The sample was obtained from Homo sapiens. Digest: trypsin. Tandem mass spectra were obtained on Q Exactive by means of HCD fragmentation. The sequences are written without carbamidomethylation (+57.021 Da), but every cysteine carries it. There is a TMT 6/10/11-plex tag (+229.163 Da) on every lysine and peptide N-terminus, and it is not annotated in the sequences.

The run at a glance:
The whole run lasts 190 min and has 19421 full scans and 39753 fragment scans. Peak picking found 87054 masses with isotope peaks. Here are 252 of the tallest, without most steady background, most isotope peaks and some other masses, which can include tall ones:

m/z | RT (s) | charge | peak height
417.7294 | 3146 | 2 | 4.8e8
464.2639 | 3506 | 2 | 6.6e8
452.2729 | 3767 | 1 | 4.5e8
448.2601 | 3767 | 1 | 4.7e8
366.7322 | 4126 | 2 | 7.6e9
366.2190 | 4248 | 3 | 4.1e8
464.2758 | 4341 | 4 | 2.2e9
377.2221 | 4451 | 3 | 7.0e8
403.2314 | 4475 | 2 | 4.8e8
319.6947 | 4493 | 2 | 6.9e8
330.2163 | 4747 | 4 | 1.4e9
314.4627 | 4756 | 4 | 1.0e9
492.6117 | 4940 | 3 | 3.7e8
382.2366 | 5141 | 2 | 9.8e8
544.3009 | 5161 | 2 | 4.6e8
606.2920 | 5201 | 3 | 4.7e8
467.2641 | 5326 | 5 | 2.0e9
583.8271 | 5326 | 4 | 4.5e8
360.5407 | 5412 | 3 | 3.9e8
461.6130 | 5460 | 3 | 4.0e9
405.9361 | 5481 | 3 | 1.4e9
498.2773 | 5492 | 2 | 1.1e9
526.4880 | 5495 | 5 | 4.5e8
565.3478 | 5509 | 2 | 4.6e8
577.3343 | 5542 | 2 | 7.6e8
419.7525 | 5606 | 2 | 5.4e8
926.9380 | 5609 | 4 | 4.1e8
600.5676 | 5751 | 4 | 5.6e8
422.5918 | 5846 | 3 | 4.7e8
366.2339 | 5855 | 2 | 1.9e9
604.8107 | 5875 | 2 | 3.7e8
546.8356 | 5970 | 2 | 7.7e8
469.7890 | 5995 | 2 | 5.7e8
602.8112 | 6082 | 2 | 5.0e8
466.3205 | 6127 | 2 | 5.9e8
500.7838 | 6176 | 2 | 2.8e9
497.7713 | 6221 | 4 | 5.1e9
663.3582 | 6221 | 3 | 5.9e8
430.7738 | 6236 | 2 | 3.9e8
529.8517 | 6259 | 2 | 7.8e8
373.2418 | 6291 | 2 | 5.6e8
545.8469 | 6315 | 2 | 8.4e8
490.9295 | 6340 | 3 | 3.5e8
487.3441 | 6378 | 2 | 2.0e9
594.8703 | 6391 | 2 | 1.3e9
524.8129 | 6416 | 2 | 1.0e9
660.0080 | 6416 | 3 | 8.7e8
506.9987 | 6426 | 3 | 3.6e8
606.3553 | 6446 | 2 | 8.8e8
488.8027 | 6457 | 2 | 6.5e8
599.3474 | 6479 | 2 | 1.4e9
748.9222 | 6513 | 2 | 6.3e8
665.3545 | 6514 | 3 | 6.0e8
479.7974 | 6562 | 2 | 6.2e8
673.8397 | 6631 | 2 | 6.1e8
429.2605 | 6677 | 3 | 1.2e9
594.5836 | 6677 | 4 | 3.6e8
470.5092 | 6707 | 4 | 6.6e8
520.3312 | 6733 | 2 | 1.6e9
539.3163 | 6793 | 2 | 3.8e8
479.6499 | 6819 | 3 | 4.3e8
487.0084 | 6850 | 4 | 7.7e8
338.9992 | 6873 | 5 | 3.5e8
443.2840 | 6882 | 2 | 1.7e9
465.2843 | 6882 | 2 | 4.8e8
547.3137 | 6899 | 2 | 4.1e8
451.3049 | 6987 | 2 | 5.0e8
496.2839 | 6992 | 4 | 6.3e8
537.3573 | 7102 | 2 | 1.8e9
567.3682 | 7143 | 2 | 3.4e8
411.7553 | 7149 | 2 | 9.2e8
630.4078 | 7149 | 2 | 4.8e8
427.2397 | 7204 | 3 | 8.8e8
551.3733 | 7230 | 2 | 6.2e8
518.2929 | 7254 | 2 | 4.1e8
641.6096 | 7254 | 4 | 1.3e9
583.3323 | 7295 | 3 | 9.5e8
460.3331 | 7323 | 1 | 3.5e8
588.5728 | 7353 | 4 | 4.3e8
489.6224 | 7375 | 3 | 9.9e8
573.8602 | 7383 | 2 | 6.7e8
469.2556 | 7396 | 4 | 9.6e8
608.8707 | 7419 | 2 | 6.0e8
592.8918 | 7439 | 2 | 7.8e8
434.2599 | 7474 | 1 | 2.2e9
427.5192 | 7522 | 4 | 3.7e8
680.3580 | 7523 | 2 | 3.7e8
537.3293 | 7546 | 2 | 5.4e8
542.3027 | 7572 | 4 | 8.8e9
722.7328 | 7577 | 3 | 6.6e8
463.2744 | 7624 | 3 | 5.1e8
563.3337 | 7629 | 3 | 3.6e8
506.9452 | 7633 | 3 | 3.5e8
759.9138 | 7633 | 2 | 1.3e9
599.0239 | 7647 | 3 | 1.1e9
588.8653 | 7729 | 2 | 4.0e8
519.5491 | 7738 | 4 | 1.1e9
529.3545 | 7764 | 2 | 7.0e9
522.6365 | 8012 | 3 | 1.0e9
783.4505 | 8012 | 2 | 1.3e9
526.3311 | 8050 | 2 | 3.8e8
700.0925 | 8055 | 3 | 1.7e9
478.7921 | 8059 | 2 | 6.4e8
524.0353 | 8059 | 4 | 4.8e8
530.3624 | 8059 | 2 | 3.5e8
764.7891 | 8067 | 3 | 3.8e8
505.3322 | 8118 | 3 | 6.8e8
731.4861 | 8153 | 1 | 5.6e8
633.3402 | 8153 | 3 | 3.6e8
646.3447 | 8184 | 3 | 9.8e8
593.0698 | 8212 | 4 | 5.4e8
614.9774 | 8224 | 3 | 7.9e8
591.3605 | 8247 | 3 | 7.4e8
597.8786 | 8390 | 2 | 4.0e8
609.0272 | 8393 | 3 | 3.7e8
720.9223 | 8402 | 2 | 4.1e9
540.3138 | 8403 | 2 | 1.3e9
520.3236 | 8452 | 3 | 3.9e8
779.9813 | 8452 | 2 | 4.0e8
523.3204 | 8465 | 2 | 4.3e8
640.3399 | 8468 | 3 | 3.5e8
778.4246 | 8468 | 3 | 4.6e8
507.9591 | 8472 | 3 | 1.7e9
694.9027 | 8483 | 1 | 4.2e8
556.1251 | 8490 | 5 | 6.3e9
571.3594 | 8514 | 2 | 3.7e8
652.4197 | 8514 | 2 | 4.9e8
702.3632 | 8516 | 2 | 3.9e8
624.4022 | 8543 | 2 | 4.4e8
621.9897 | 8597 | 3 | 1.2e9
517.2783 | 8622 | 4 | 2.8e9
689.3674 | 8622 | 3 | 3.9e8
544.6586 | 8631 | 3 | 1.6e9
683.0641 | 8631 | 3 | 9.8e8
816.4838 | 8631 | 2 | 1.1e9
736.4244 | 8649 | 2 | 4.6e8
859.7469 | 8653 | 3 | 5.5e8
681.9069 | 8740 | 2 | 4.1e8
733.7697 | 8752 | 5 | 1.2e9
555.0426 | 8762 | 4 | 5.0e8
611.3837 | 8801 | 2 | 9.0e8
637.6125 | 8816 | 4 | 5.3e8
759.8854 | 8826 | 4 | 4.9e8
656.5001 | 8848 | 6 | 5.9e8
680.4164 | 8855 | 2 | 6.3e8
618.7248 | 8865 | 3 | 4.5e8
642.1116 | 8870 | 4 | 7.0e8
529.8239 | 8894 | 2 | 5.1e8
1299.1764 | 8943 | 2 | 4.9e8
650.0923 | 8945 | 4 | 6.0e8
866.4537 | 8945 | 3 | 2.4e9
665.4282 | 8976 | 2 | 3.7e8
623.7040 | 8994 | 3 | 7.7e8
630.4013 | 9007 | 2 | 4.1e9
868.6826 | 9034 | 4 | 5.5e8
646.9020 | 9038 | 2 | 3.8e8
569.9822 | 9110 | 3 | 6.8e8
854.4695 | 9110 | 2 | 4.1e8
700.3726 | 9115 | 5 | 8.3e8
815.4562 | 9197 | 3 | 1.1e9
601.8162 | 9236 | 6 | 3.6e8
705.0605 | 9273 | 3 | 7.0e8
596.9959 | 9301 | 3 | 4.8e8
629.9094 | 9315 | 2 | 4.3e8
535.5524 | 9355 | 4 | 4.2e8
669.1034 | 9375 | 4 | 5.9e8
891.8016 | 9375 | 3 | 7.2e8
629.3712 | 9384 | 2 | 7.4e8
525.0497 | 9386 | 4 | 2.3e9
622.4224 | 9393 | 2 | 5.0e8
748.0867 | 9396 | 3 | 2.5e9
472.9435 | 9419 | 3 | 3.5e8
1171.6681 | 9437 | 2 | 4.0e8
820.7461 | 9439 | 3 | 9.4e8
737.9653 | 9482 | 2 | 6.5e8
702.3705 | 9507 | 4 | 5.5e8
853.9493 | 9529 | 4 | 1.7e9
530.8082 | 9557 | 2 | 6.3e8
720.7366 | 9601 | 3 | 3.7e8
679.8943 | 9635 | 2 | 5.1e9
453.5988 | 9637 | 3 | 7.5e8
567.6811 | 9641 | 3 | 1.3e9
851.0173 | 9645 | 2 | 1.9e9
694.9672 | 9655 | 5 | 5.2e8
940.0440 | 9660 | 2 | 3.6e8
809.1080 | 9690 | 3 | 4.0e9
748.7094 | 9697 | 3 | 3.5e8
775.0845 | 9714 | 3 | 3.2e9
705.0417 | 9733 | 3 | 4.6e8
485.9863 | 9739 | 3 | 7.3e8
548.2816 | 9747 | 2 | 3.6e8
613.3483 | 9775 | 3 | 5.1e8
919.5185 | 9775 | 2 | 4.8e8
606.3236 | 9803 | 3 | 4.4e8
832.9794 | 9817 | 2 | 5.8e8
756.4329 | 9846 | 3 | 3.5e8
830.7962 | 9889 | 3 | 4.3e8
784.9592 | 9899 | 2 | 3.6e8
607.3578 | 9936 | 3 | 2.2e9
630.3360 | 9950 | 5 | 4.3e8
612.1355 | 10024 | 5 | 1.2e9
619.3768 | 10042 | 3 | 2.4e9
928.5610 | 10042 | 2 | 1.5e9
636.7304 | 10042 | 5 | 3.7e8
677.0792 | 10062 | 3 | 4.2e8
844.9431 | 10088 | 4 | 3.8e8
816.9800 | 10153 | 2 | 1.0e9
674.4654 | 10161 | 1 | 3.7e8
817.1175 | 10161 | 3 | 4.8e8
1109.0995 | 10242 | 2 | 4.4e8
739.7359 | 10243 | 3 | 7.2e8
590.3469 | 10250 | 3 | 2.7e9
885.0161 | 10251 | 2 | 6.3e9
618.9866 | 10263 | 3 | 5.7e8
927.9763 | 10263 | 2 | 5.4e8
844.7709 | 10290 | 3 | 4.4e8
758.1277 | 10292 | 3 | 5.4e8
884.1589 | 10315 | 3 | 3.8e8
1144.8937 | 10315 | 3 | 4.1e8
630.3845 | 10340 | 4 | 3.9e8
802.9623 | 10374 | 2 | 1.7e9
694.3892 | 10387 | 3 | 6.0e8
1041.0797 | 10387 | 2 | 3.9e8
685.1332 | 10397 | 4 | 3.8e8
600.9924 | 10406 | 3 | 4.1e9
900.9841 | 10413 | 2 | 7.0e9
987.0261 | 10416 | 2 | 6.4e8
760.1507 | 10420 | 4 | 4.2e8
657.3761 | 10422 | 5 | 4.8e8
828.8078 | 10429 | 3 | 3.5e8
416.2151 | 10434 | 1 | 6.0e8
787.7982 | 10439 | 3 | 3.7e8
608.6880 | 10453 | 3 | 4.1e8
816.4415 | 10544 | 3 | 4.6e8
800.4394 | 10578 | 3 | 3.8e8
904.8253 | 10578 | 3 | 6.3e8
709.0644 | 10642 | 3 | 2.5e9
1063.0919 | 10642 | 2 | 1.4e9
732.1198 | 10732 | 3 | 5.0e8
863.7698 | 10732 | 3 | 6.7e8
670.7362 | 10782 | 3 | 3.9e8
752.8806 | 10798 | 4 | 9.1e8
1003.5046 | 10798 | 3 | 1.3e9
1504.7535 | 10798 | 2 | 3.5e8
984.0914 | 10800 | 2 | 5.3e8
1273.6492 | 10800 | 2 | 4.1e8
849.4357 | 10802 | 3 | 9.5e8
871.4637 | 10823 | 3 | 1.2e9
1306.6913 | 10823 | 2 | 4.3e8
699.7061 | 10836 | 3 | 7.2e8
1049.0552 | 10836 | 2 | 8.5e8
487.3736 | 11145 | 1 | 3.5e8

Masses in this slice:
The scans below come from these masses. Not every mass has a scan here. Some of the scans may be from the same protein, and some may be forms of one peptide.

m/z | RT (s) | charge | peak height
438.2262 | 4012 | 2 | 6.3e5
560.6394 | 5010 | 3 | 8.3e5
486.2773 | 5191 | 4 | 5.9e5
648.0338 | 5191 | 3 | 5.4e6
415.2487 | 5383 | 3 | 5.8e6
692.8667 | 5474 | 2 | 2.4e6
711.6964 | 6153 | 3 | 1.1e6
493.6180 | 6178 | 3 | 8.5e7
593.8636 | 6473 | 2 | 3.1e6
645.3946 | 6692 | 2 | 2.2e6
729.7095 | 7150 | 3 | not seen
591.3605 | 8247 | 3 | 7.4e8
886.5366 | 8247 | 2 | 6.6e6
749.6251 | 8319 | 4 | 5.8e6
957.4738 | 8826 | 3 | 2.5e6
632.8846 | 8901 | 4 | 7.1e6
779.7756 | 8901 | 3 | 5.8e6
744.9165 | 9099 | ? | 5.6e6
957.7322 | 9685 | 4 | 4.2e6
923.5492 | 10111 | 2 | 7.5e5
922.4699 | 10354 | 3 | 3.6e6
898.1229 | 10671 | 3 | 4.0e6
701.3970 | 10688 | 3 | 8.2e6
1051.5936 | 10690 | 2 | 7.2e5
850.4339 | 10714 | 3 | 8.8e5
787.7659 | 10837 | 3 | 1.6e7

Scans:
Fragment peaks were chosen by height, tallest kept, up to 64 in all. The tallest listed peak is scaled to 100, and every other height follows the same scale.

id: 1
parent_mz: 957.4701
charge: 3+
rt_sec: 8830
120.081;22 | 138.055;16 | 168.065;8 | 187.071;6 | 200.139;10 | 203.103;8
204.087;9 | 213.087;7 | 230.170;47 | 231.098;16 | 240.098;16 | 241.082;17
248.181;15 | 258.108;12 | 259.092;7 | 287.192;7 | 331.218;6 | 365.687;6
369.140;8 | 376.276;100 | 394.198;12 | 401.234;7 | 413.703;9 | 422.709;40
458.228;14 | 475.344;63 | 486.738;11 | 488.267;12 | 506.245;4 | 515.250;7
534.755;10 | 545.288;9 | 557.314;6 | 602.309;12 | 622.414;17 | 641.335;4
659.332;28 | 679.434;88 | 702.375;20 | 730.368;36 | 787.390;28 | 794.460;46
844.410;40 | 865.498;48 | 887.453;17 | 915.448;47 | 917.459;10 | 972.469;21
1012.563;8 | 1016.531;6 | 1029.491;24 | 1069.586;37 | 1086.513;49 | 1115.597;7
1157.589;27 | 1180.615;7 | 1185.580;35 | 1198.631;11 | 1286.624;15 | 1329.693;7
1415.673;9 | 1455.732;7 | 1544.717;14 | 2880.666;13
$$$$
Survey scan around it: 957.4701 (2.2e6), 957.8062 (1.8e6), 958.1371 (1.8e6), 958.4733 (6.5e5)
Peptide candidates:
  GGGSGGGAGGAGGGVTEEQEGFADGFVK: almost certain
Protein: Transcription factor JunB (JUNB, P17275)
Fragment ions:
| m/z | ion |
|---|---|
| 120.081 | immonium F |
| 187.071 | int(EG) |
| 203.103 | int(TE-28) |
| 213.087 | int(TE-18) |
| 230.170 | whole tag |
| 231.098 | int(TE) |
| 240.098 | int(EQ-18) |
| 241.082 | int(EE-18) |
| 258.108 | int(EQ) |
| 259.092 | int(EE) |
| 287.192 | b1 |
| 376.276 | y1 |
| 401.234 | b3 |
| 475.344 | y2 |
| 488.267 | b4 |
| 545.288 | b5 |
| 602.309 | b6 |
| 622.414 | y3 |
| 659.332 | b7 |
| 679.434 | y4 |
| 702.375 | a8 |
| 730.368 | b8 |
| 787.390 | b9 |
| 794.460 | y5 |
| 844.410 | b10 |
| 865.498 | y6 |
| 887.453 | a11 |
| 915.448 | b11 |
| 972.469 | b12 |
| 1012.563 | y7 |
| 1029.491 | b13 |
| 1069.586 | y8 |
| 1086.513 | b14 |
| 1157.589 | a15 |
| 1180.615 | y9-18 |
| 1185.580 | b15 |
| 1198.631 | y9 |
| 1286.624 | b16 |
| 1415.673 | b17 |
| 1455.732 | y11 |
| 1544.717 | b18 |

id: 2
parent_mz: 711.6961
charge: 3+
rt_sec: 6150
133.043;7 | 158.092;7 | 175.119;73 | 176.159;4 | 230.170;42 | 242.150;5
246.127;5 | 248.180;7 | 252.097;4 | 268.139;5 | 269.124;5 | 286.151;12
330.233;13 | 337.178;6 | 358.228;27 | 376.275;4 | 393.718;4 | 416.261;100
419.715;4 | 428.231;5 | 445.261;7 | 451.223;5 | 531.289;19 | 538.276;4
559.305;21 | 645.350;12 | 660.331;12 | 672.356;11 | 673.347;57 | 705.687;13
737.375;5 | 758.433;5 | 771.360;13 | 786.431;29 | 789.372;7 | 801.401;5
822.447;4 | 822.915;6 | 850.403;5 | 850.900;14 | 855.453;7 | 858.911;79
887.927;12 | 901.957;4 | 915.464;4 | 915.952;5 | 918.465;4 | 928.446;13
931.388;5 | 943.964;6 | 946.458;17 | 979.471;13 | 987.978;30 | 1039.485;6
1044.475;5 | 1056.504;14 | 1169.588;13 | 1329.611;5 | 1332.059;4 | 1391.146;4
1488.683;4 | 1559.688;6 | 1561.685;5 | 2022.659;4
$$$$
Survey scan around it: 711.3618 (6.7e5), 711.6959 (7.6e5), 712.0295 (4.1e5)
Peptide candidates:
  QSNNLCLQREEDLQR selected as M+1: almost certain
Protein: Nesprin-1 (SYNE1, Q8NF91)
Fragment ions:
| m/z | ion |
|---|---|
| 133.043 | immonium C(cam) |
| 158.092 | y1-17 |
| 175.119 | y1 |
| 230.170 | whole tag |
| 242.150 | int(LQ) |
| 286.151 | y2-17 |
| 330.233 | a1 |
| 358.228 | b1 |
| 416.261 | y3 |
| 428.231 | b2-17 |
| 445.261 | b2 |
| 531.289 | y4 |
| 559.305 | b3 |
| 645.350 | a4 |
| 660.331 | y5 |
| 672.356 | b9(2+) |
| 673.347 | b4 |
| 705.687 | precursor-17(3+) |
| 758.433 | a5 |
| 771.360 | y6-18 |
| 786.431 | b5 |
| 789.372 | y6 |
| 801.401 | b11(2+) |
| 850.403 | b12-17(2+) |
| 850.900 | b12-17(2+) iso1 |
| 858.911 | b12(2+) |
| 887.927 | y14(2+) |
| 918.465 | a6 |
| 928.446 | b6-18 |
| 946.458 | b6 |
| 1056.504 | y8-17 |
| 1169.588 | b8-18 |
| 1329.611 | y10-17 |

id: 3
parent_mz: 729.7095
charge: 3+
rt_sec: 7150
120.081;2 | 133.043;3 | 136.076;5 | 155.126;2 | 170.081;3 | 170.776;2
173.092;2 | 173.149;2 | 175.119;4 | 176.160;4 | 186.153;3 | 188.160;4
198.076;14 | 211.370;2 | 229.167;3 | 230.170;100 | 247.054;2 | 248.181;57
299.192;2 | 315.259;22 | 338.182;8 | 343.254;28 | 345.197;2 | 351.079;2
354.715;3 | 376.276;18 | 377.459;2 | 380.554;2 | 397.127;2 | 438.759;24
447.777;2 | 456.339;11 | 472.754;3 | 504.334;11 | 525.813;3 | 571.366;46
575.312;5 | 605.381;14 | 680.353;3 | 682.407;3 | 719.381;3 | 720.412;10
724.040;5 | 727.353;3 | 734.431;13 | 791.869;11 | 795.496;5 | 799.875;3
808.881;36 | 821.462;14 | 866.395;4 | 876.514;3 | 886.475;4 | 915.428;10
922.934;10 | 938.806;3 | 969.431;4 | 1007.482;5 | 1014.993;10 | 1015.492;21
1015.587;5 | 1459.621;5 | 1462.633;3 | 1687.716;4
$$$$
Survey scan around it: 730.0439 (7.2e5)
Peptide candidates:
  ILDYSCSQDRDTQK: almost certain
Protein: Ubiquitin carboxyl-terminal hydrolase 9X (USP9X, Q93008)
Fragment ions:
| m/z | ion |
|---|---|
| 133.043 | immonium C(cam) |
| 136.076 | immonium Y |
| 230.170 | whole tag |
| 315.259 | a1 |
| 343.254 | b1 |
| 376.276 | y1 |
| 438.759 | y5(2+) |
| 456.339 | b2 |
| 504.334 | y2 |
| 571.366 | b3 |
| 605.381 | y3 |
| 720.412 | y4 |
| 724.040 | precursor-17(3+) |
| 727.353 | y10(2+) |
| 734.431 | b4 |
| 791.869 | b11(2+) |
| 799.875 | y11-18(2+) |
| 808.881 | y11(2+) |
| 821.462 | b5 |
| 866.395 | y12(2+) |
| 876.514 | y5 |
| 922.934 | y13(2+) |

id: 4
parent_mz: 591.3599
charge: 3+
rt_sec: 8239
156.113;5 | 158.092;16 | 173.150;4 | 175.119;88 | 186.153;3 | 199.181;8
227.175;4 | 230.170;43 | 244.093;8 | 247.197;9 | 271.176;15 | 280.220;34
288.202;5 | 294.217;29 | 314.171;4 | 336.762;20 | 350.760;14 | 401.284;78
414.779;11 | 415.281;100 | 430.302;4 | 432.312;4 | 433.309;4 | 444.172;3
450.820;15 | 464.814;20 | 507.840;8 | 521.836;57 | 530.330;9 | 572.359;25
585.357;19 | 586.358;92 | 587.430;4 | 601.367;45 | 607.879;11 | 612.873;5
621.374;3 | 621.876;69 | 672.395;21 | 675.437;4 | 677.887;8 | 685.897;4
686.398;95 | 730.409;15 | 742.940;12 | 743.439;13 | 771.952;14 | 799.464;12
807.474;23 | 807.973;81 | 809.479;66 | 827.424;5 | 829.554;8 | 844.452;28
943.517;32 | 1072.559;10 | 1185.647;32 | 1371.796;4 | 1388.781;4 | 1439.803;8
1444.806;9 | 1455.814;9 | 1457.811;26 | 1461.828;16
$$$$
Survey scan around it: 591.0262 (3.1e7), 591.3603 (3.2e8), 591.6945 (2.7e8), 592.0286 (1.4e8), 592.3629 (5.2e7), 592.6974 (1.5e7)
Peptide candidates:
  KLEVNEAELLR: almost certain
Protein: Caveolae-associated protein 1 (CAVIN1, Q6NZI2)
Fragment ions:
| m/z | ion |
|---|---|
| 158.092 | y1-17 |
| 175.119 | y1 |
| 199.181 | int(LL-28) |
| 227.175 | int(LL) |
| 230.170 | whole tag |
| 244.093 | int(NE) |
| 271.176 | y2-17 |
| 288.202 | y2 |
| 294.217 | b1(2+) |
| 314.171 | int(AEL) |
| 350.760 | b2(2+) |
| 401.284 | y3 |
| 415.281 | b3(2+) |
| 444.172 | int(NEAE) |
| 464.814 | b4(2+) |
| 521.836 | b5(2+) |
| 530.330 | y4 |
| 585.357 | precursor-18(3+) |
| 586.358 | b6(2+) |
| 587.430 | b1 |
| 601.367 | y5 |
| 612.873 | b7-18(2+) |
| 621.876 | b7(2+) |
| 677.887 | b8-17(2+) |
| 686.398 | b8(2+) |
| 730.409 | y6 |
| 742.940 | b9(2+) |
| 743.439 | b9(2+) iso1 |
| 827.424 | y7-17 |
| 829.554 | b3 |
| 844.452 | y7 |
| 943.517 | y8 |
| 1072.559 | y9 |
| 1185.647 | y10 |
| 1371.796 | b8 |

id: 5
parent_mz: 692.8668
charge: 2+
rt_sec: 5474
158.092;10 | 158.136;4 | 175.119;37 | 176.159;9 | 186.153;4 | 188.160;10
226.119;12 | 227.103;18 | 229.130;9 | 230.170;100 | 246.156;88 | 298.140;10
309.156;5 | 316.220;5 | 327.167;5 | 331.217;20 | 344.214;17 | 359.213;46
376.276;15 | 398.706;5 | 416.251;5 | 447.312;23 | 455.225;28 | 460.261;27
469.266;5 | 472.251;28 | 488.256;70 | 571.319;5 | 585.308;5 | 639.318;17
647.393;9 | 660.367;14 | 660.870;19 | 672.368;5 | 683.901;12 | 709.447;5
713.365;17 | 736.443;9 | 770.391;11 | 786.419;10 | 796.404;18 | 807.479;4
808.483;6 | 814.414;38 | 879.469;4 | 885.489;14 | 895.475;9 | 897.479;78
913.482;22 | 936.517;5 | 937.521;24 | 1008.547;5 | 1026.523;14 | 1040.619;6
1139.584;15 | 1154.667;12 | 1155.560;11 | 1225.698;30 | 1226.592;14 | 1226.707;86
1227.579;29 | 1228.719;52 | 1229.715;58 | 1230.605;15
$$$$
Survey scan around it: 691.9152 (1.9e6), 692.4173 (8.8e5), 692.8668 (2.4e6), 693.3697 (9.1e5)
Peptide candidates:
  EEPQTVPEAR: almost certain
Protein: Transcription factor JunB (JUNB, P17275)
Fragment ions:
| m/z | ion |
|---|---|
| 158.092 | y1-17 |
| 175.119 | y1 |
| 226.119 | int(PQ) |
| 227.103 | int(EP) |
| 229.130 | y2-17 |
| 230.170 | whole tag |
| 246.156 | y2 |
| 298.140 | int(PEA) |
| 309.156 | int(PQT-18) |
| 327.167 | int(PQT) |
| 331.217 | a1 |
| 359.213 | b1 |
| 455.225 | y4-17 |
| 460.261 | a2 |
| 472.251 | y4 |
| 488.256 | b2 |
| 571.319 | y5 |
| 585.308 | b3 |
| 672.368 | y6 |
| 713.365 | b4 |
| 786.419 | a5 |
| 796.404 | b5-18 |
| 814.414 | b5 |
| 879.469 | y8-18 |
| 885.489 | a6 |
| 895.475 | b6-18 |
| 897.479 | y8 |
| 913.482 | b6 |
| 1026.523 | y9 |
| 1139.584 | b8 |

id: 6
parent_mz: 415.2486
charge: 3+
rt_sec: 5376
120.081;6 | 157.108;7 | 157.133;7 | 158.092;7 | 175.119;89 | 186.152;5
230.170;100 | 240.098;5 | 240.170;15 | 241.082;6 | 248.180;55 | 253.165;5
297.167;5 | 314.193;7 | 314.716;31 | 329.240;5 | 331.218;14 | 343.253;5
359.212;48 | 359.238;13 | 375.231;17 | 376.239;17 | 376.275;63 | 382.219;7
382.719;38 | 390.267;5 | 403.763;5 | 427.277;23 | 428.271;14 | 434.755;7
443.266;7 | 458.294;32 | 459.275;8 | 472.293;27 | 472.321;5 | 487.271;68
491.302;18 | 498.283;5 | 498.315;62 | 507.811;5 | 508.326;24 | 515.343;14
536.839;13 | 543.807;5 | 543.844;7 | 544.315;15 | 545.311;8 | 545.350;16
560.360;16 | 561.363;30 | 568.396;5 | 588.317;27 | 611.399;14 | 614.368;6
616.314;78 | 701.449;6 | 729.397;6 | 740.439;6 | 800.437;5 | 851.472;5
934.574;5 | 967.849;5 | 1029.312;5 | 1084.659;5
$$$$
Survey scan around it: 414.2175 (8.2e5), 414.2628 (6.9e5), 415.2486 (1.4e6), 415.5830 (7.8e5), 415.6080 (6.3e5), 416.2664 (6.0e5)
Peptide candidates:
  EQEIALRR: almost certain
Protein: GRB10-interacting GYF protein 2 (GIGYF2, Q6Y7W6)
Fragment ions:
| m/z | ion |
|---|---|
| 157.108 | y1-18 |
| 158.092 | y1-17 |
| 175.119 | y1 |
| 230.170 | whole tag |
| 314.193 | y2-17 |
| 314.716 | y5(2+) |
| 331.218 | y2 |
| 359.212 | b1 |
| 427.277 | y3-17 |
| 434.755 | y7-17(2+) |
| 443.266 | y7(2+) |
| 459.275 | a2 |
| 487.271 | b2 |
| 498.315 | y4-17 |
| 515.343 | y4 |
| 588.317 | a3 |
| 611.399 | y5-17 |
| 616.314 | b3 |
| 729.397 | b4 |
| 740.439 | y6-17 |
| 800.437 | b5 |

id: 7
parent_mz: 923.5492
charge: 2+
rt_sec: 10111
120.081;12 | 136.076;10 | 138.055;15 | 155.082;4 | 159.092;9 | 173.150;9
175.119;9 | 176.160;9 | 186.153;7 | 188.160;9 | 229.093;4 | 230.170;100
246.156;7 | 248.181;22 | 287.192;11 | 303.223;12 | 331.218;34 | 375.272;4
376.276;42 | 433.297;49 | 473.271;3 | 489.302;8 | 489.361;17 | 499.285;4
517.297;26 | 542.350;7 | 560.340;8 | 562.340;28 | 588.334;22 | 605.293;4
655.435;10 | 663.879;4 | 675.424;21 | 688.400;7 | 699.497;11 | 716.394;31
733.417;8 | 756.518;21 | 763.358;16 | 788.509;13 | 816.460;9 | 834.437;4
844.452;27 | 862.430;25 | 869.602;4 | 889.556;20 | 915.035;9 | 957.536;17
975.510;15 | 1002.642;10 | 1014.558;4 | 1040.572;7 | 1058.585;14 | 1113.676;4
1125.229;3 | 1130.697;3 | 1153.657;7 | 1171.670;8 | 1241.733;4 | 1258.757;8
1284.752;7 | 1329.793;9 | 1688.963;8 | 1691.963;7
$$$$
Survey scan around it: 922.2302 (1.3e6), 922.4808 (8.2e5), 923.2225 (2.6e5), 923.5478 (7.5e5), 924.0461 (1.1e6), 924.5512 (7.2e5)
Peptide candidates:
  TWAQQLTLLEGK: almost certain
Protein: Nesprin-1 (SYNE1, Q8NF91)
Fragment ions:
| m/z | ion |
|---|---|
| 159.092 | immonium W |
| 230.170 | whole tag |
| 303.223 | a1 |
| 331.218 | b1 |
| 376.276 | y1 |
| 433.297 | y2 |
| 489.302 | a2 |
| 499.285 | b2-18 |
| 517.297 | b2 |
| 560.340 | a3 |
| 562.340 | y3 |
| 588.334 | b3 |
| 675.424 | y4 |
| 688.400 | a4 |
| 716.394 | b4 |
| 788.509 | y5 |
| 816.460 | a5 |
| 844.452 | b5 |
| 889.556 | y6 |
| 915.035 | precursor-17(2+) |
| 957.536 | b6 |
| 1002.642 | y7 |
| 1040.572 | b7-18 |
| 1058.585 | b7 |
| 1113.676 | y8-17 |
| 1130.697 | y8 |
| 1153.657 | b8-18 |
| 1171.670 | b8 |
| 1241.733 | y9-17 |
| 1258.757 | y9 |
| 1284.752 | b9 |
| 1329.793 | y10 |

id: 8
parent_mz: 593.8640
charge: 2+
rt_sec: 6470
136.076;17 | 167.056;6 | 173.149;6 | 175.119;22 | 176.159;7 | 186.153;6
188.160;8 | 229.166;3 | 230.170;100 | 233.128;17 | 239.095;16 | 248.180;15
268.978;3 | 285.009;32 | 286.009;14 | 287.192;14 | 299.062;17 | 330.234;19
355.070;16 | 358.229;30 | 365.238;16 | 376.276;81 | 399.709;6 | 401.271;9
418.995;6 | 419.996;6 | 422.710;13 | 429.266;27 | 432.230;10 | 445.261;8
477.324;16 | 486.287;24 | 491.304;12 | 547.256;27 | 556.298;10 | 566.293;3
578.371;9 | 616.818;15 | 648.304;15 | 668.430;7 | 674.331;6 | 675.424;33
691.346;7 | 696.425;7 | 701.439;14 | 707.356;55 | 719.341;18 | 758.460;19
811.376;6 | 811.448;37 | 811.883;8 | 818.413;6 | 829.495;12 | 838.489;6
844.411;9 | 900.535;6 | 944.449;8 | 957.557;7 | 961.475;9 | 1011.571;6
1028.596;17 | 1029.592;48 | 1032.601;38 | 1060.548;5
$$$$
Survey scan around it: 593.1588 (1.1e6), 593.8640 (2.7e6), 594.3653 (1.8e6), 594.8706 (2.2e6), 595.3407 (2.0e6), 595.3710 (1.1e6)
Peptide candidates:
  GAAGPLDK: almost certain
Protein: PRKCA-binding protein (PICK1, Q9NRD5)
Fragment ions:
| m/z | ion |
|---|---|
| 230.170 | whole tag |
| 287.192 | b1 |
| 330.234 | a2 |
| 358.229 | b2 |
| 376.276 | y1 |
| 401.271 | a3 |
| 429.266 | b3 |
| 486.287 | b4 |
| 491.304 | y2 |
| 668.430 | a6 |
| 696.425 | b6 |
| 701.439 | y4 |
| 758.460 | y5 |
| 811.448 | b7 |
| 829.495 | y6 |
| 900.535 | y7 |

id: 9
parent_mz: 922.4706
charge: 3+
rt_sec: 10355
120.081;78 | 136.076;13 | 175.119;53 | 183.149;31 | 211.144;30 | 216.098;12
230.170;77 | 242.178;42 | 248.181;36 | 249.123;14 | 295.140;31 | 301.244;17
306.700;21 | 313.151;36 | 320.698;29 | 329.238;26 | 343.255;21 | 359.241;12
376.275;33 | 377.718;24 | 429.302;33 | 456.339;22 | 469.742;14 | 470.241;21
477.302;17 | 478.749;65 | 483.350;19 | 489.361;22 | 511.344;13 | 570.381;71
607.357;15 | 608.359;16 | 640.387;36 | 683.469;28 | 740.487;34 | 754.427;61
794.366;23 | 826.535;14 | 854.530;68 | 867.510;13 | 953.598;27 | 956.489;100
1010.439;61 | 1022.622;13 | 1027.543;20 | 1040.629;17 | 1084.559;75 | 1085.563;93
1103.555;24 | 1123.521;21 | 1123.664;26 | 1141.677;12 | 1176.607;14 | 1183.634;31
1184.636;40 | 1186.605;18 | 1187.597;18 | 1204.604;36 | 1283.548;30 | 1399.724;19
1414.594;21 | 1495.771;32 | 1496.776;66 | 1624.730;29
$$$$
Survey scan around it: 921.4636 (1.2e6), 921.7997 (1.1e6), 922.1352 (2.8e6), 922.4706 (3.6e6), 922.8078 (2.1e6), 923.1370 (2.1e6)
Peptide candidates:
  ILNIGNVSTPLMCLSESTNSTER: almost certain
Protein: Leucine-rich repeat serine/threonine-protein kinase 2 (LRRK2, Q5S007)
Fragment ions:
| m/z | ion |
|---|---|
| 175.119 | y1 |
| 230.170 | whole tag |
| 343.255 | b1 |
| 456.339 | b2 |
| 570.381 | b3 |
| 683.469 | b4 |
| 740.487 | b5 |
| 794.366 | y7 |
| 826.535 | a6 |
| 854.530 | b6 |
| 953.598 | b7 |
| 1010.439 | y9 |
| 1022.622 | b8-18 |
| 1040.629 | b8 |
| 1123.521 | y10 |
| 1123.664 | b9-18 |
| 1141.677 | b9 |
| 1283.548 | y11 |
| 1414.594 | y12 |
| 1624.730 | y14 |

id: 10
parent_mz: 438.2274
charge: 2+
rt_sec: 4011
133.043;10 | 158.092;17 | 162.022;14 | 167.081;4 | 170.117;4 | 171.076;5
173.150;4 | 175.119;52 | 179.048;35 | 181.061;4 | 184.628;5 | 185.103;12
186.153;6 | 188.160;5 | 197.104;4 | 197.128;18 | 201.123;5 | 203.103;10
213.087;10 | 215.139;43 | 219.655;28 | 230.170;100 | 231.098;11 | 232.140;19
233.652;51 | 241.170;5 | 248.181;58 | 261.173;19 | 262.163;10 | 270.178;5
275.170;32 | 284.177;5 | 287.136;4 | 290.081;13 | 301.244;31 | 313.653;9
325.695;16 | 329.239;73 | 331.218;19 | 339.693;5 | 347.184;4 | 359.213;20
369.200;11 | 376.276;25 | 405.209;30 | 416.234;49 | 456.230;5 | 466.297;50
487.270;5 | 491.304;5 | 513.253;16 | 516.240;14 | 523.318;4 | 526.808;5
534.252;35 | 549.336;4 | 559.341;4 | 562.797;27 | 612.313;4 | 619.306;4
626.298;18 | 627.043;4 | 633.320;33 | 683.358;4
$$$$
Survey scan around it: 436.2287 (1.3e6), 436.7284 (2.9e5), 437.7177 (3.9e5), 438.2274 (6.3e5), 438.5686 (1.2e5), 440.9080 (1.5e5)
Peptide candidates: no peptide assigned

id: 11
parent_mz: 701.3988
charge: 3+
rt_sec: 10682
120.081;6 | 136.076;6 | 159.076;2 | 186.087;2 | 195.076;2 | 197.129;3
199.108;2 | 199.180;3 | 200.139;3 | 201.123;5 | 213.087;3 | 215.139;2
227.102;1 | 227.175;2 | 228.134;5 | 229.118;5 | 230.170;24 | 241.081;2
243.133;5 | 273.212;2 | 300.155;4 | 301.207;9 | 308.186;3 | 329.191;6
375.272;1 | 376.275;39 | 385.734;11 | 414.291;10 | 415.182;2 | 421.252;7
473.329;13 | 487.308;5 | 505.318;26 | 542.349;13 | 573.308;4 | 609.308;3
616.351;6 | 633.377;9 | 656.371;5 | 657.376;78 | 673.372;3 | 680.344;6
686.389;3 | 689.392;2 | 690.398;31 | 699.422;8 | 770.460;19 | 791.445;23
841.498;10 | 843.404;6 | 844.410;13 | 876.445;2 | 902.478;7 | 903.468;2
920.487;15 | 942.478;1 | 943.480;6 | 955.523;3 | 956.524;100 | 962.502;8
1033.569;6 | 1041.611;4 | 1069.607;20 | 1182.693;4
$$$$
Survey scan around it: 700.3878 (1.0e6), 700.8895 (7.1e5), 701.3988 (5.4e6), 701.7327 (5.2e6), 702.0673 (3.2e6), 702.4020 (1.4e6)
Peptide candidates:
  ALQDLADLLETGQEK: almost certain
Protein: Nesprin-1 (SYNE1, Q8NF91)
Fragment ions:
| m/z | ion |
|---|---|
| 159.076 | int(TG) |
| 186.087 | int(GQ) |
| 199.180 | int(LL-28) |
| 201.123 | int(DL-28) |
| 215.139 | int(LE-28) |
| 227.175 | int(LL) |
| 229.118 | int(DL) |
| 230.170 | whole tag |
| 243.133 | int(LE) |
| 273.212 | a1 |
| 300.155 | int(DLA) |
| 301.207 | b1 |
| 308.186 | y3-18(2+) |
| 376.275 | y1 |
| 414.291 | b2 |
| 415.182 | int(DLAD) |
| 487.308 | y2-18 |
| 505.318 | y2 |
| 542.349 | b3 |
| 616.351 | y3-17 |
| 633.377 | y3 |
| 657.376 | b4 |
| 673.372 | y4-17 |
| 690.398 | y4 |
| 770.460 | b5 |
| 791.445 | y5 |
| 841.498 | b6 |
| 902.478 | y6-18 |
| 903.468 | y6-17 |
| 920.487 | y6 |
| 956.524 | b7 |
| 1033.569 | y7 |
| 1041.611 | a8 |
| 1069.607 | b8 |
| 1182.693 | b9 |

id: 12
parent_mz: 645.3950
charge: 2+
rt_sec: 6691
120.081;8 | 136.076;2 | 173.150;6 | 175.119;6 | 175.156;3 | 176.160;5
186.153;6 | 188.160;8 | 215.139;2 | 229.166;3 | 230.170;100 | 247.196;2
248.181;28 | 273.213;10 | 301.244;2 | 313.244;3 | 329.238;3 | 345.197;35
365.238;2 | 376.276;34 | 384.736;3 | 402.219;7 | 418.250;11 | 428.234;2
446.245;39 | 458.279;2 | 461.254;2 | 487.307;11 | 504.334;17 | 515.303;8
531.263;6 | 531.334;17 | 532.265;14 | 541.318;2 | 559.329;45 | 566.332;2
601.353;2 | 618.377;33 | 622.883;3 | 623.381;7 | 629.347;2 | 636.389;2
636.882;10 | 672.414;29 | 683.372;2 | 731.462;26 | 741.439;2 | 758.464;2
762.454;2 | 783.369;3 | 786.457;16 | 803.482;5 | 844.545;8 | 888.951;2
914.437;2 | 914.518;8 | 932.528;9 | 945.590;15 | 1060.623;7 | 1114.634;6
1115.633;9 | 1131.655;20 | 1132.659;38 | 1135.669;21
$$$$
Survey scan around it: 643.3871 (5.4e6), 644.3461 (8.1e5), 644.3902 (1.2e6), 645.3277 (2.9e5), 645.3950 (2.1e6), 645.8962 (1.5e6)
Peptide candidates:
  DTIINQK: almost certain
Protein: ATP synthase F(1) complex subunit alpha, mitochondrial (ATP5F1A, P25705)
Fragment ions:
| m/z | ion |
|---|---|
| 215.139 | int(TI) |
| 230.170 | whole tag |
| 345.197 | b1 |
| 376.276 | y1 |
| 418.250 | a2 |
| 428.234 | b2-18 |
| 446.245 | b2 |
| 487.307 | y2-17 |
| 504.334 | y2 |
| 531.334 | a3 |
| 541.318 | b3-18 |
| 559.329 | b3 |
| 601.353 | y3-17 |
| 618.377 | y3 |
| 636.389 | precursor-18(2+) |
| 636.882 | precursor-17(2+) |
| 672.414 | b4 |
| 731.462 | y4 |
| 758.464 | a5 |
| 786.457 | b5 |
| 844.545 | y5 |
| 914.518 | b6 |
| 945.590 | y6 |

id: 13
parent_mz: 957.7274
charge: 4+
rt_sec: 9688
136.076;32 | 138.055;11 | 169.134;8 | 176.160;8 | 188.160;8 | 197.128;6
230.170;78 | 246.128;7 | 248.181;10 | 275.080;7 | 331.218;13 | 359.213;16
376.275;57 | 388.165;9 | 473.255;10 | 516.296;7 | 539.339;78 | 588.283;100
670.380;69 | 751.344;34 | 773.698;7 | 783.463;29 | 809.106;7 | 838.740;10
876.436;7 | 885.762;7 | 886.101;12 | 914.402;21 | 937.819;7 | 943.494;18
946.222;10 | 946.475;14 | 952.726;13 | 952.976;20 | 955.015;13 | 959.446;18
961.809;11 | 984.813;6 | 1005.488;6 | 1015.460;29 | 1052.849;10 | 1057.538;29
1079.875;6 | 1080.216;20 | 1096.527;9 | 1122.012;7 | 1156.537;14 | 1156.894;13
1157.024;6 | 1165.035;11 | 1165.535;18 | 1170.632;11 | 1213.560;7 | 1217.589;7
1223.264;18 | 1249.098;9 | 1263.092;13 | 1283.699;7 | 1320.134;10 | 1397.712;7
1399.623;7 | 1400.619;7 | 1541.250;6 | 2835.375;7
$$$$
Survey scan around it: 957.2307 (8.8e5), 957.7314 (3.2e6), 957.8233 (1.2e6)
Peptide candidates:
  ENDYYTPTGEFRVDREGSPVLLNCLMYK selected as M+3: highly likely
Protein: Dolichyl-diphosphooligosaccharide--protein glycosyltransferase subunit STT3A (STT3A, P46977)
Fragment ions:
| m/z | ion |
|---|---|
| 136.076 | immonium Y |
| 169.134 | int(PV-28) |
| 197.128 | int(PV) |
| 230.170 | whole tag |
| 275.080 | int(NC) |
| 331.218 | a1 |
| 359.213 | b1 |
| 376.275 | y1 |
| 388.165 | int(LNC) |
| 473.255 | b2 |
| 539.339 | y2 |
| 588.283 | b3 |
| 670.380 | y3 |
| 751.344 | b4 |
| 783.463 | y4 |
| 885.762 | b21(3+) |
| 886.101 | b21(3+) iso1 |
| 914.402 | b5 |
| 943.494 | y5 |
| 952.726 | precursor-17(4+) |
| 952.976 | precursor-17(4+) iso1 |
| 955.015 | y14(2+) |
| 1015.460 | b6 |
| 1057.538 | y6 |
| 1079.875 | y25(3+) |
| 1080.216 | y25(3+) iso1 |
| 1165.035 | b18-17(2+) |
| 1165.535 | b18-17(2+) iso1 |
| 1213.560 | b8 |
| 1263.092 | b20-17(2+) |
| 1283.699 | y8 |
| 1399.623 | b10 |
| 1400.619 | b10 iso1 |

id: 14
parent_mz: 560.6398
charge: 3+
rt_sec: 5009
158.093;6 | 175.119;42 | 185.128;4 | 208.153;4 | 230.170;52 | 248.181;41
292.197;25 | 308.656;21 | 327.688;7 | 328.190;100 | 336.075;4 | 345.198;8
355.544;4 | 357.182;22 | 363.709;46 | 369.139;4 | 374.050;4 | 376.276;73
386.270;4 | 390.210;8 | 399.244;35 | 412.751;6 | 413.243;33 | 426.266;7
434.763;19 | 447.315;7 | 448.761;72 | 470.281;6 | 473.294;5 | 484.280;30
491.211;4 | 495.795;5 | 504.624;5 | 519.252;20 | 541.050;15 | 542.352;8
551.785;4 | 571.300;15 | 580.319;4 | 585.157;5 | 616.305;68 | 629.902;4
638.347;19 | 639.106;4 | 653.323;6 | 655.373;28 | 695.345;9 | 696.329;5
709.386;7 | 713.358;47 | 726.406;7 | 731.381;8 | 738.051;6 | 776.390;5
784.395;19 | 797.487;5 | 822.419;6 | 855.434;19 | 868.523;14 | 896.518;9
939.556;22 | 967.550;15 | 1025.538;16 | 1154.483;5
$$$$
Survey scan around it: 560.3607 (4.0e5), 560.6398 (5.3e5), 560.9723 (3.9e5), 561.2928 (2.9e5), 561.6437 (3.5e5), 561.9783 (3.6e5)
Peptide candidates:
  RGPDAVAAPPGGTER: almost certain
Protein: Alpha-2A adrenergic receptor (ADRA2A, P08913)
Fragment ions:
| m/z | ion |
|---|---|
| 158.093 | y1-17 |
| 175.119 | y1 |
| 230.170 | whole tag |
| 308.656 | y6(2+) |
| 328.190 | b4(2+) |
| 357.182 | y7(2+) |
| 363.709 | b5(2+) |
| 386.270 | b1 |
| 413.243 | b6(2+) |
| 426.266 | b2-17 |
| 448.761 | b7(2+) |
| 484.280 | b8(2+) |
| 519.252 | y5 |
| 616.305 | y6 |
| 655.373 | b4 |
| 695.345 | y7-18 |
| 696.329 | y7-17 |
| 709.386 | b5-17 |
| 713.358 | y7 |
| 726.406 | b5 |
| 784.395 | y8 |
| 855.434 | y9 |
| 868.523 | a7 |
| 896.518 | b7 |
| 939.556 | a8 |
| 967.550 | b8 |
| 1025.538 | y11 |

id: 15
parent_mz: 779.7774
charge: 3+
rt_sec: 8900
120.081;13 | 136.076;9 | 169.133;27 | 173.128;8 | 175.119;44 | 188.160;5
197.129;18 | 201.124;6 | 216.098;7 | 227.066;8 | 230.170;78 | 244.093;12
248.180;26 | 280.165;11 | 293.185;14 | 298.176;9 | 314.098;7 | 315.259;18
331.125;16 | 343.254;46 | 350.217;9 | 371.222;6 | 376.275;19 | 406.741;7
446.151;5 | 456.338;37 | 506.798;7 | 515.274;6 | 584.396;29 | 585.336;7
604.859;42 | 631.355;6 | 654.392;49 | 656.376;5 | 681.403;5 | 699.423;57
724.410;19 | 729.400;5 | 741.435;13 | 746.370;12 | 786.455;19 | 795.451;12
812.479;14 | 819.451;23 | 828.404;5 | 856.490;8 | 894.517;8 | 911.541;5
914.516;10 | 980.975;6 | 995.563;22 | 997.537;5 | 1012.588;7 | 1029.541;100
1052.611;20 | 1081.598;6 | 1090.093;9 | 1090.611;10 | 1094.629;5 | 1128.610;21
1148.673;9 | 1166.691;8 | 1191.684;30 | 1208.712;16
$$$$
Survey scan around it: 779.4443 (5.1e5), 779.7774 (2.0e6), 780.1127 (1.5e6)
Peptide candidates:
  LLQDSQDVPVTVAPLRAER selected as M+1: almost certain
Protein: ALS2 C-terminal-like protein (ALS2CL, Q60I27)
Fragment ions:
| m/z | ion |
|---|---|
| 169.133 | int(VP-28) |
| 173.128 | int(VT-28) |
| 175.119 | y1 |
| 197.129 | int(VP) |
| 201.124 | int(VT) |
| 216.098 | int(SQ) |
| 230.170 | whole tag |
| 244.093 | int(QD) |
| 280.165 | int(PVT-18) |
| 298.176 | int(PVT) |
| 315.259 | a1 |
| 331.125 | int(QDS) |
| 343.254 | b1 |
| 371.222 | y6(2+) |
| 406.741 | y7(2+) |
| 446.151 | int(DSQD) |
| 456.338 | b2 |
| 506.798 | y9(2+) |
| 584.396 | b3 |
| 604.859 | y11(2+) |
| 654.392 | y12(2+) |
| 699.423 | b4 |
| 724.410 | y6-17 |
| 741.435 | y6 |
| 786.455 | b5 |
| 795.451 | y7-17 |
| 812.479 | y7 |
| 819.451 | y15(2+) |
| 894.517 | y8-17 |
| 911.541 | y8 |
| 914.516 | b6 |
| 995.563 | y9-17 |
| 997.537 | y18(2+) |
| 1012.588 | y9 |
| 1029.541 | b7 |
| 1081.598 | b18(2+) |
| 1094.629 | y10-17 |
| 1128.610 | b8 |
| 1191.684 | y11-17 |
| 1208.712 | y11 |

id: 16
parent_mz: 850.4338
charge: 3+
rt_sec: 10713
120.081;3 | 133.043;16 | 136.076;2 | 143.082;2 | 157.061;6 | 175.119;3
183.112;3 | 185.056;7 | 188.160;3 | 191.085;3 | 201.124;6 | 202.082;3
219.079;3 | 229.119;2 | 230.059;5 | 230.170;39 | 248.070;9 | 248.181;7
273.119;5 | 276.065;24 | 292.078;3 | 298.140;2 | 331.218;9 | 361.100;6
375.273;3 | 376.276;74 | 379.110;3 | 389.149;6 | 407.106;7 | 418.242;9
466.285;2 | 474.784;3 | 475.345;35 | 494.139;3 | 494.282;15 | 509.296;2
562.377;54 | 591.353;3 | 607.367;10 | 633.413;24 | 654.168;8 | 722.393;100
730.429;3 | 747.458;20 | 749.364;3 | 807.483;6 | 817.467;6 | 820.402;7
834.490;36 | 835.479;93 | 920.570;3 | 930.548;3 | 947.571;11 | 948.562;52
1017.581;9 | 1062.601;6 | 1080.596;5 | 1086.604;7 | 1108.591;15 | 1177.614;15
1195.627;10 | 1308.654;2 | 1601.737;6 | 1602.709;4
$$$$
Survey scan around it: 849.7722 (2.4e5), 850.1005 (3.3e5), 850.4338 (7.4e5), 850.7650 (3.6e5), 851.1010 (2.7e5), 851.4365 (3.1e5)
Peptide candidates:
  TYLDLLCSMCDLSNASVK selected as M+1: almost certain
Protein: Nesprin-1 (SYNE1, Q8NF91)
Fragment ions:
| m/z | ion |
|---|---|
| 133.043 | immonium C(cam) |
| 136.076 | immonium Y |
| 183.112 | int(LS-18) |
| 191.085 | int(SM-28) |
| 201.124 | int(LS) |
| 202.082 | int(SN) |
| 219.079 | int(SM) |
| 229.119 | int(LD) |
| 230.059 | int(CS-18) |
| 230.170 | whole tag |
| 248.070 | int(CS) |
| 273.119 | int(SNA) |
| 276.065 | int(CD) |
| 292.078 | int(MC) |
| 331.218 | b1 |
| 361.100 | int(CSM-18) |
| 376.276 | y1 |
| 379.110 | int(CSM) |
| 389.149 | int(CDL) |
| 407.106 | int(MCD) |
| 466.285 | a2 |
| 475.345 | y2 |
| 494.139 | int(SMCD) |
| 494.282 | b2 |
| 562.377 | y3 |
| 607.367 | b3 |
| 633.413 | y4 |
| 722.393 | b4 |
| 730.429 | y5-17 |
| 747.458 | y5 |
| 807.483 | a5 |
| 817.467 | b5-18 |
| 834.490 | y6 |
| 835.479 | b5 |
| 920.570 | a6 |
| 930.548 | b6-18 |
| 947.571 | y7 |
| 948.562 | b6 |
| 1062.601 | y8 |
| 1080.596 | a7 |
| 1108.591 | b7 |
| 1177.614 | b8-18 |
| 1195.627 | b8 |
| 1308.654 | b9-18 |
| 1601.737 | b11 |

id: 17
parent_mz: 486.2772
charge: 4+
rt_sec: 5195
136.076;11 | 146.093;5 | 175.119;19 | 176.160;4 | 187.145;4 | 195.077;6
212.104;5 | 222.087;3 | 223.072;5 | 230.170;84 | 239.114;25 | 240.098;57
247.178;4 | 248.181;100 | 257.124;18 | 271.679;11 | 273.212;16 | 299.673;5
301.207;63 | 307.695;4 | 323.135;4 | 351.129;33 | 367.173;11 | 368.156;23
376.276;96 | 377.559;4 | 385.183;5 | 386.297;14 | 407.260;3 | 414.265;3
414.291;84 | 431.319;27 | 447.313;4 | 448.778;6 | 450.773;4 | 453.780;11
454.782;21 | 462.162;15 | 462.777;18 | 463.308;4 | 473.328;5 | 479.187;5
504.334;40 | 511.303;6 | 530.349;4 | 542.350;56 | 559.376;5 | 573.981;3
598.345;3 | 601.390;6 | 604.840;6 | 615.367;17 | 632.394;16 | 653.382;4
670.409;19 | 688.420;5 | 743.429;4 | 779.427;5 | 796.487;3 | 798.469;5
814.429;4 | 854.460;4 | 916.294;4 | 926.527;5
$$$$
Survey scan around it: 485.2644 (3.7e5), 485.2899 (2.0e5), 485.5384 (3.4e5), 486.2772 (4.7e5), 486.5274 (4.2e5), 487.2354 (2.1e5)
Peptide candidates:
  ALQQQQQQQQQK: almost certain
Protein: GRB10-interacting GYF protein 2 (GIGYF2, Q6Y7W6)
Fragment ions:
| m/z | ion |
|---|---|
| 230.170 | whole tag |
| 257.124 | int(QQ) |
| 273.212 | a1 |
| 301.207 | b1 |
| 376.276 | y1 |
| 385.183 | int(QQQ) |
| 386.297 | a2 |
| 414.291 | b2 |
| 504.334 | y2 |
| 542.350 | b3 |
| 615.367 | y3-17 |
| 632.394 | y3 |
| 653.382 | b4-17 |
| 670.409 | b4 |
| 743.429 | y4-17 |
| 798.469 | b5 |
| 926.527 | b6 |

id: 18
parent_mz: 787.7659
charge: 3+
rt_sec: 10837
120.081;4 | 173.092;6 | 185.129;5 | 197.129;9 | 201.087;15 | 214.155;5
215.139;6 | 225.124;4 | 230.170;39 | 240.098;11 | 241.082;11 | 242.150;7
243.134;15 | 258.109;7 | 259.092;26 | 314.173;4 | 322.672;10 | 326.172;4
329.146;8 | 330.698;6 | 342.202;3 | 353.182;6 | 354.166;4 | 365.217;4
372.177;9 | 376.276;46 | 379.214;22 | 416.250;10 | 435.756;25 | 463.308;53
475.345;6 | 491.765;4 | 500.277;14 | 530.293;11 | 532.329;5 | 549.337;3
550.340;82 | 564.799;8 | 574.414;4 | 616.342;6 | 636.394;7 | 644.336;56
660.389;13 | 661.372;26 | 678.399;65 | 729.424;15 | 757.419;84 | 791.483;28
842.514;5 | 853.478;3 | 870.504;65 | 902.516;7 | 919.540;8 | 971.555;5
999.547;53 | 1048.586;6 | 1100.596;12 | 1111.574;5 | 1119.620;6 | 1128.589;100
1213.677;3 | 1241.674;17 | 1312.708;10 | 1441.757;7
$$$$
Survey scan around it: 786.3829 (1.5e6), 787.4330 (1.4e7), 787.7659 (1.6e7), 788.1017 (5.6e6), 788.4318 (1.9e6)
Peptide candidates:
  WNNLLEEIAEQLQSSK selected as M+1: almost certain
Protein: Nesprin-1 (SYNE1, Q8NF91)
Fragment ions:
| m/z | ion |
|---|---|
| 173.092 | int(AE-28) |
| 185.129 | int(IA) |
| 201.087 | int(AE) |
| 214.155 | int(QL-28) |
| 215.139 | int(LE-28) |
| 225.124 | int(LE-18) |
| 230.170 | whole tag |
| 240.098 | int(EQ-18) |
| 241.082 | int(EE-18) |
| 242.150 | int(QL) |
| 243.134 | int(LE) |
| 258.109 | int(EQ) |
| 259.092 | int(EE) |
| 314.173 | int(EIA) |
| 329.146 | int(AEQ) |
| 330.698 | y4-18(2+) |
| 354.166 | int(LEE-18) |
| 372.177 | int(LEE) |
| 376.276 | y1 |
| 416.250 | b1 |
| 463.308 | y2 |
| 530.293 | b2 |
| 532.329 | y3-18 |
| 550.340 | y3 |
| 616.342 | a3 |
| 644.336 | b3 |
| 660.389 | y4-18 |
| 661.372 | y4-17 |
| 678.399 | y4 |
| 729.424 | a4 |
| 757.419 | b4 |
| 791.483 | y5 |
| 842.514 | a5 |
| 853.478 | b5-17 |
| 870.504 | b5 |
| 902.516 | y6-17 |
| 919.540 | y6 |
| 971.555 | a6 |
| 999.547 | b6 |
| 1048.586 | y7 |
| 1100.596 | a7 |
| 1119.620 | y8 |
| 1128.589 | b7 |
| 1213.677 | a8 |
| 1241.674 | b8 |
| 1312.708 | b9 |
| 1441.757 | b10 |

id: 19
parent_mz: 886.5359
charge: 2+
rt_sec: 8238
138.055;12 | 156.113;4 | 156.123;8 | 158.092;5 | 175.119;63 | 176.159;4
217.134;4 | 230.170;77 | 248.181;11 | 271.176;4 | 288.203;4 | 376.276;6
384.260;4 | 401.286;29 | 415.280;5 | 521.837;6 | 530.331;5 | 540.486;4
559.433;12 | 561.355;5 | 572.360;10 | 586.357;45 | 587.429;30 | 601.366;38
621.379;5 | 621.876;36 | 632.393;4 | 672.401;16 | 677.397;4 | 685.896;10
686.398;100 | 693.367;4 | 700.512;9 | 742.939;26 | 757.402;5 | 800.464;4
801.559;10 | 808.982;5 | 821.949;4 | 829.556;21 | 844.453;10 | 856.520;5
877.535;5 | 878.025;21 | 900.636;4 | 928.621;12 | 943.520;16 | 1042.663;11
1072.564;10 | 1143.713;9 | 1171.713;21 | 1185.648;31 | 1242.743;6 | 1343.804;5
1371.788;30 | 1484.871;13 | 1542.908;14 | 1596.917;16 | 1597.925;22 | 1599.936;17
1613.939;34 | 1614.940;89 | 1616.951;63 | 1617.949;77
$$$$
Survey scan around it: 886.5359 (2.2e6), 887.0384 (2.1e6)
The same neutral mass as scan 4, in a different charge state and at about the same time. Recurring here: that scan's y2, y3, y4, y5, y7, y8, y9 and y10.
Peptide candidates:
  KLEVNEAELLR: almost certain
Protein: Caveolae-associated protein 1 (CAVIN1, Q6NZI2)
Fragment ions:
| m/z | ion |
|---|---|
| 158.092 | y1-17 |
| 175.119 | y1 |
| 230.170 | whole tag |
| 271.176 | y2-17 |
| 288.203 | y2 |
| 384.260 | y3-17 |
| 401.286 | y3 |
| 521.837 | b5(2+) |
| 530.331 | y4 |
| 559.433 | a1 |
| 586.357 | b6(2+) |
| 587.429 | b1 |
| 601.366 | y5 |
| 621.876 | b7(2+) |
| 677.397 | b8-18(2+) |
| 686.398 | b8(2+) |
| 700.512 | b2 |
| 742.939 | b9(2+) |
| 801.559 | a3 |
| 829.556 | b3 |
| 844.453 | y7 |
| 877.535 | precursor-18(2+) |
| 878.025 | precursor-17(2+) |
| 928.621 | b4 |
| 943.520 | y8 |
| 1042.663 | b5 |
| 1072.564 | y9 |
| 1143.713 | a6 |
| 1171.713 | b6 |
| 1185.648 | y10 |
| 1242.743 | b7 |
| 1371.788 | b8 |
| 1484.871 | b9 |

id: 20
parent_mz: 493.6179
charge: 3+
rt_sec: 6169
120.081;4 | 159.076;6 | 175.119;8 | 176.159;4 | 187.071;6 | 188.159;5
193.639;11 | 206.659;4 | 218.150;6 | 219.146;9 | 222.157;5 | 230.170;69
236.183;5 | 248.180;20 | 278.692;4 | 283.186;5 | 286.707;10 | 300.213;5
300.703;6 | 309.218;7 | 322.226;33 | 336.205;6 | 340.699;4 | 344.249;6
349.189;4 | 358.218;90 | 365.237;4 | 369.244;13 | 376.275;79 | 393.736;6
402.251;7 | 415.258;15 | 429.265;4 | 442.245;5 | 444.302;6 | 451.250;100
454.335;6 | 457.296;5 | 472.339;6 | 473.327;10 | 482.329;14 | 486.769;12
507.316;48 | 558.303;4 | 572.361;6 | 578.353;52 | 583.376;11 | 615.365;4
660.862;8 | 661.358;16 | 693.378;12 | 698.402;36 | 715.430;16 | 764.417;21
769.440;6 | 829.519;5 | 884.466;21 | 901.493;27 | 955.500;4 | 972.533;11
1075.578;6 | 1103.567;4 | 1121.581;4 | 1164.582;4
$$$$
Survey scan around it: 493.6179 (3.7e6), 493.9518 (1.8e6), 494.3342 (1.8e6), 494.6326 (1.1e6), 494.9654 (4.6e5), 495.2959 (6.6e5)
Peptide candidates:
  RLTDADAMK: almost certain
Protein: ATP synthase F(1) complex subunit alpha, mitochondrial (ATP5F1A, P25705)
Fragment ions:
| m/z | ion |
|---|---|
| 159.076 | int(DA-28) |
| 187.071 | int(DA) |
| 193.639 | b1(2+) |
| 230.170 | whole tag |
| 300.703 | b3(2+) |
| 358.218 | b4(2+) |
| 376.275 | y1 |
| 393.736 | b5(2+) |
| 442.245 | b6-18(2+) |
| 451.250 | b6(2+) |
| 482.329 | b2-17 |
| 486.769 | b7(2+) |
| 507.316 | y2 |
| 578.353 | y3 |
| 583.376 | b3-17 |
| 693.378 | y4 |
| 698.402 | b4-17 |
| 715.430 | b4 |
| 764.417 | y5 |
| 769.440 | b5-17 |
| 884.466 | b6-17 |
| 901.493 | b6 |
| 955.500 | b7-17 |
| 972.533 | b7 |
| 1075.578 | a8 |
| 1103.567 | b8 |

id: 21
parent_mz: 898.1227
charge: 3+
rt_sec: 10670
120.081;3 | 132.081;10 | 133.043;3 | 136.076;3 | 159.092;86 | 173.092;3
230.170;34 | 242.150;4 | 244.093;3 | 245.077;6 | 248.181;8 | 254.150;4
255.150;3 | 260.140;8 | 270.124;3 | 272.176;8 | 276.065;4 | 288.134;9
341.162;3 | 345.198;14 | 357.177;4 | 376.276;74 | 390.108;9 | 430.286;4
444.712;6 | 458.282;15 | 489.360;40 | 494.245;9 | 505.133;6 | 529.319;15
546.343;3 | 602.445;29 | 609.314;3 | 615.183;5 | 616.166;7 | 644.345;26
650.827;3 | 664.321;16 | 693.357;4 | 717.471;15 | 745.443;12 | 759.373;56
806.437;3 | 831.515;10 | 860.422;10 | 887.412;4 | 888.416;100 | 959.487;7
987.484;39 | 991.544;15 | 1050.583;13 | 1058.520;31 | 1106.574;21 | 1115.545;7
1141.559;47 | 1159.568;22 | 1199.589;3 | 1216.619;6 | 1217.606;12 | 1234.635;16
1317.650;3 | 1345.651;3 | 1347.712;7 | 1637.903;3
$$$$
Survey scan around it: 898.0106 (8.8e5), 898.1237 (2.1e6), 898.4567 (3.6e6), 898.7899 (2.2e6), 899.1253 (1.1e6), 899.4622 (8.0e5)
Peptide candidates:
  DIADDEVATWIQDCNDLLK: almost certain
Protein: Nesprin-1 (SYNE1, Q8NF91)
Fragment ions:
| m/z | ion |
|---|---|
| 133.043 | immonium C(cam) |
| 159.092 | immonium W |
| 173.092 | int(AT) |
| 230.170 | whole tag |
| 242.150 | int(IQ) |
| 244.093 | int(QD) |
| 245.077 | int(DE) |
| 260.140 | int(TW-28) |
| 270.124 | int(TW-18) |
| 276.065 | int(DC) |
| 288.134 | int(TW) |
| 345.198 | b1 |
| 357.177 | int(IQD) |
| 376.276 | y1 |
| 390.108 | int(DCN) |
| 430.286 | a2 |
| 458.282 | b2 |
| 489.360 | y2 |
| 505.133 | int(DCND) |
| 529.319 | b3 |
| 602.445 | y3 |
| 644.345 | b4 |
| 717.471 | y4 |
| 759.373 | b5 |
| 831.515 | y5 |
| 860.422 | a6 |
| 888.416 | b6 |
| 959.487 | a7 |
| 987.484 | b7 |
| 991.544 | y6 |
| 1058.520 | b8 |
| 1106.574 | y7 |
| 1141.559 | b9-18 |
| 1159.568 | b9 |
| 1216.619 | y8-18 |
| 1217.606 | y8-17 |
| 1234.635 | y8 |
| 1317.650 | a10 |
| 1345.651 | b10 |
| 1347.712 | y9 |

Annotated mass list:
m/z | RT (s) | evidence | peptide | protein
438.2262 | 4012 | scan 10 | unassigned | -
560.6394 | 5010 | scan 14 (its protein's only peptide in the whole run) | RGPDAVAAPPGGTER | ADRA2A (rests on one peptide)
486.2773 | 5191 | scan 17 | ALQQQQQQQQQK | GIGYF2
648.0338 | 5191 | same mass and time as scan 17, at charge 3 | ALQQQQQQQQQK | GIGYF2
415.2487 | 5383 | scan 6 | EQEIALRR | GIGYF2
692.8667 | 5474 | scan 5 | EEPQTVPEAR | JUNB
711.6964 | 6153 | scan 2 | QSNNLCLQREEDLQR selected as M+1 | SYNE1
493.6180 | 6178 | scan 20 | RLTDADAMK | ATP5F1A
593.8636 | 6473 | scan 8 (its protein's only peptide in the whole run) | GAAGPLDK | PICK1 (rests on one peptide)
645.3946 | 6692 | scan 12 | DTIINQK | ATP5F1A
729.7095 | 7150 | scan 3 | ILDYSCSQDRDTQK | USP9X
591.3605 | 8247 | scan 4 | KLEVNEAELLR | CAVIN1
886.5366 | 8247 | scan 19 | KLEVNEAELLR | CAVIN1
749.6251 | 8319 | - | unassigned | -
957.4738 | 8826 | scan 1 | GGGSGGGAGGAGGGVTEEQEGFADGFVK | JUNB
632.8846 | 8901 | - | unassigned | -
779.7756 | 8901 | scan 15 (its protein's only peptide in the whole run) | LLQDSQDVPVTVAPLRAER selected as M+1 | ALS2CL (rests on one peptide)
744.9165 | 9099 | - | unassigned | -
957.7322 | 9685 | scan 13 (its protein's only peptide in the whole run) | ENDYYTPTGEFRVDREGSPVLLNCLMYK selected as M+3 | STT3A (rests on one peptide)
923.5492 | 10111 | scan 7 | TWAQQLTLLEGK | SYNE1
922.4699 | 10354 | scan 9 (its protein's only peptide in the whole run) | ILNIGNVSTPLMCLSESTNSTER | LRRK2 (rests on one peptide)
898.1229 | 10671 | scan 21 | DIADDEVATWIQDCNDLLK | SYNE1
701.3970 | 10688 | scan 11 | ALQDLADLLETGQEK | SYNE1
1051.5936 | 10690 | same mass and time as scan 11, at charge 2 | ALQDLADLLETGQEK | SYNE1
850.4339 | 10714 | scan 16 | TYLDLLCSMCDLSNASVK selected as M+1 | SYNE1
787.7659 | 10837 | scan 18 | WNNLLEEIAEQLQSSK selected as M+1 | SYNE1

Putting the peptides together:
- Scans 1 and 5: 2 peptides of Transcription factor JunB (JUNB, P17275). These scans cover residues 114-141 and 241-250 of its 347 residues.
- Scans 2, 7, 11, 16, 18 and 21: 6 peptides of Nesprin-1 (SYNE1, Q8NF91). These scans cover residues 2978-2989, 4088-4105, 4224-4238, 6594-6608, 7220-7235 and 7273-7291 of its 8797 residues.
- Scans 6 and 17: 2 peptides of GRB10-interacting GYF protein 2 (GIGYF2, Q6Y7W6). These scans cover residues 799-806 and 974-985 of its 1299 residues.
- Scans 12 and 20: 2 peptides of ATP synthase F(1) complex subunit alpha, mitochondrial (ATP5F1A, P25705). These scans cover residues 224-230 and 262-270 of its 553 residues.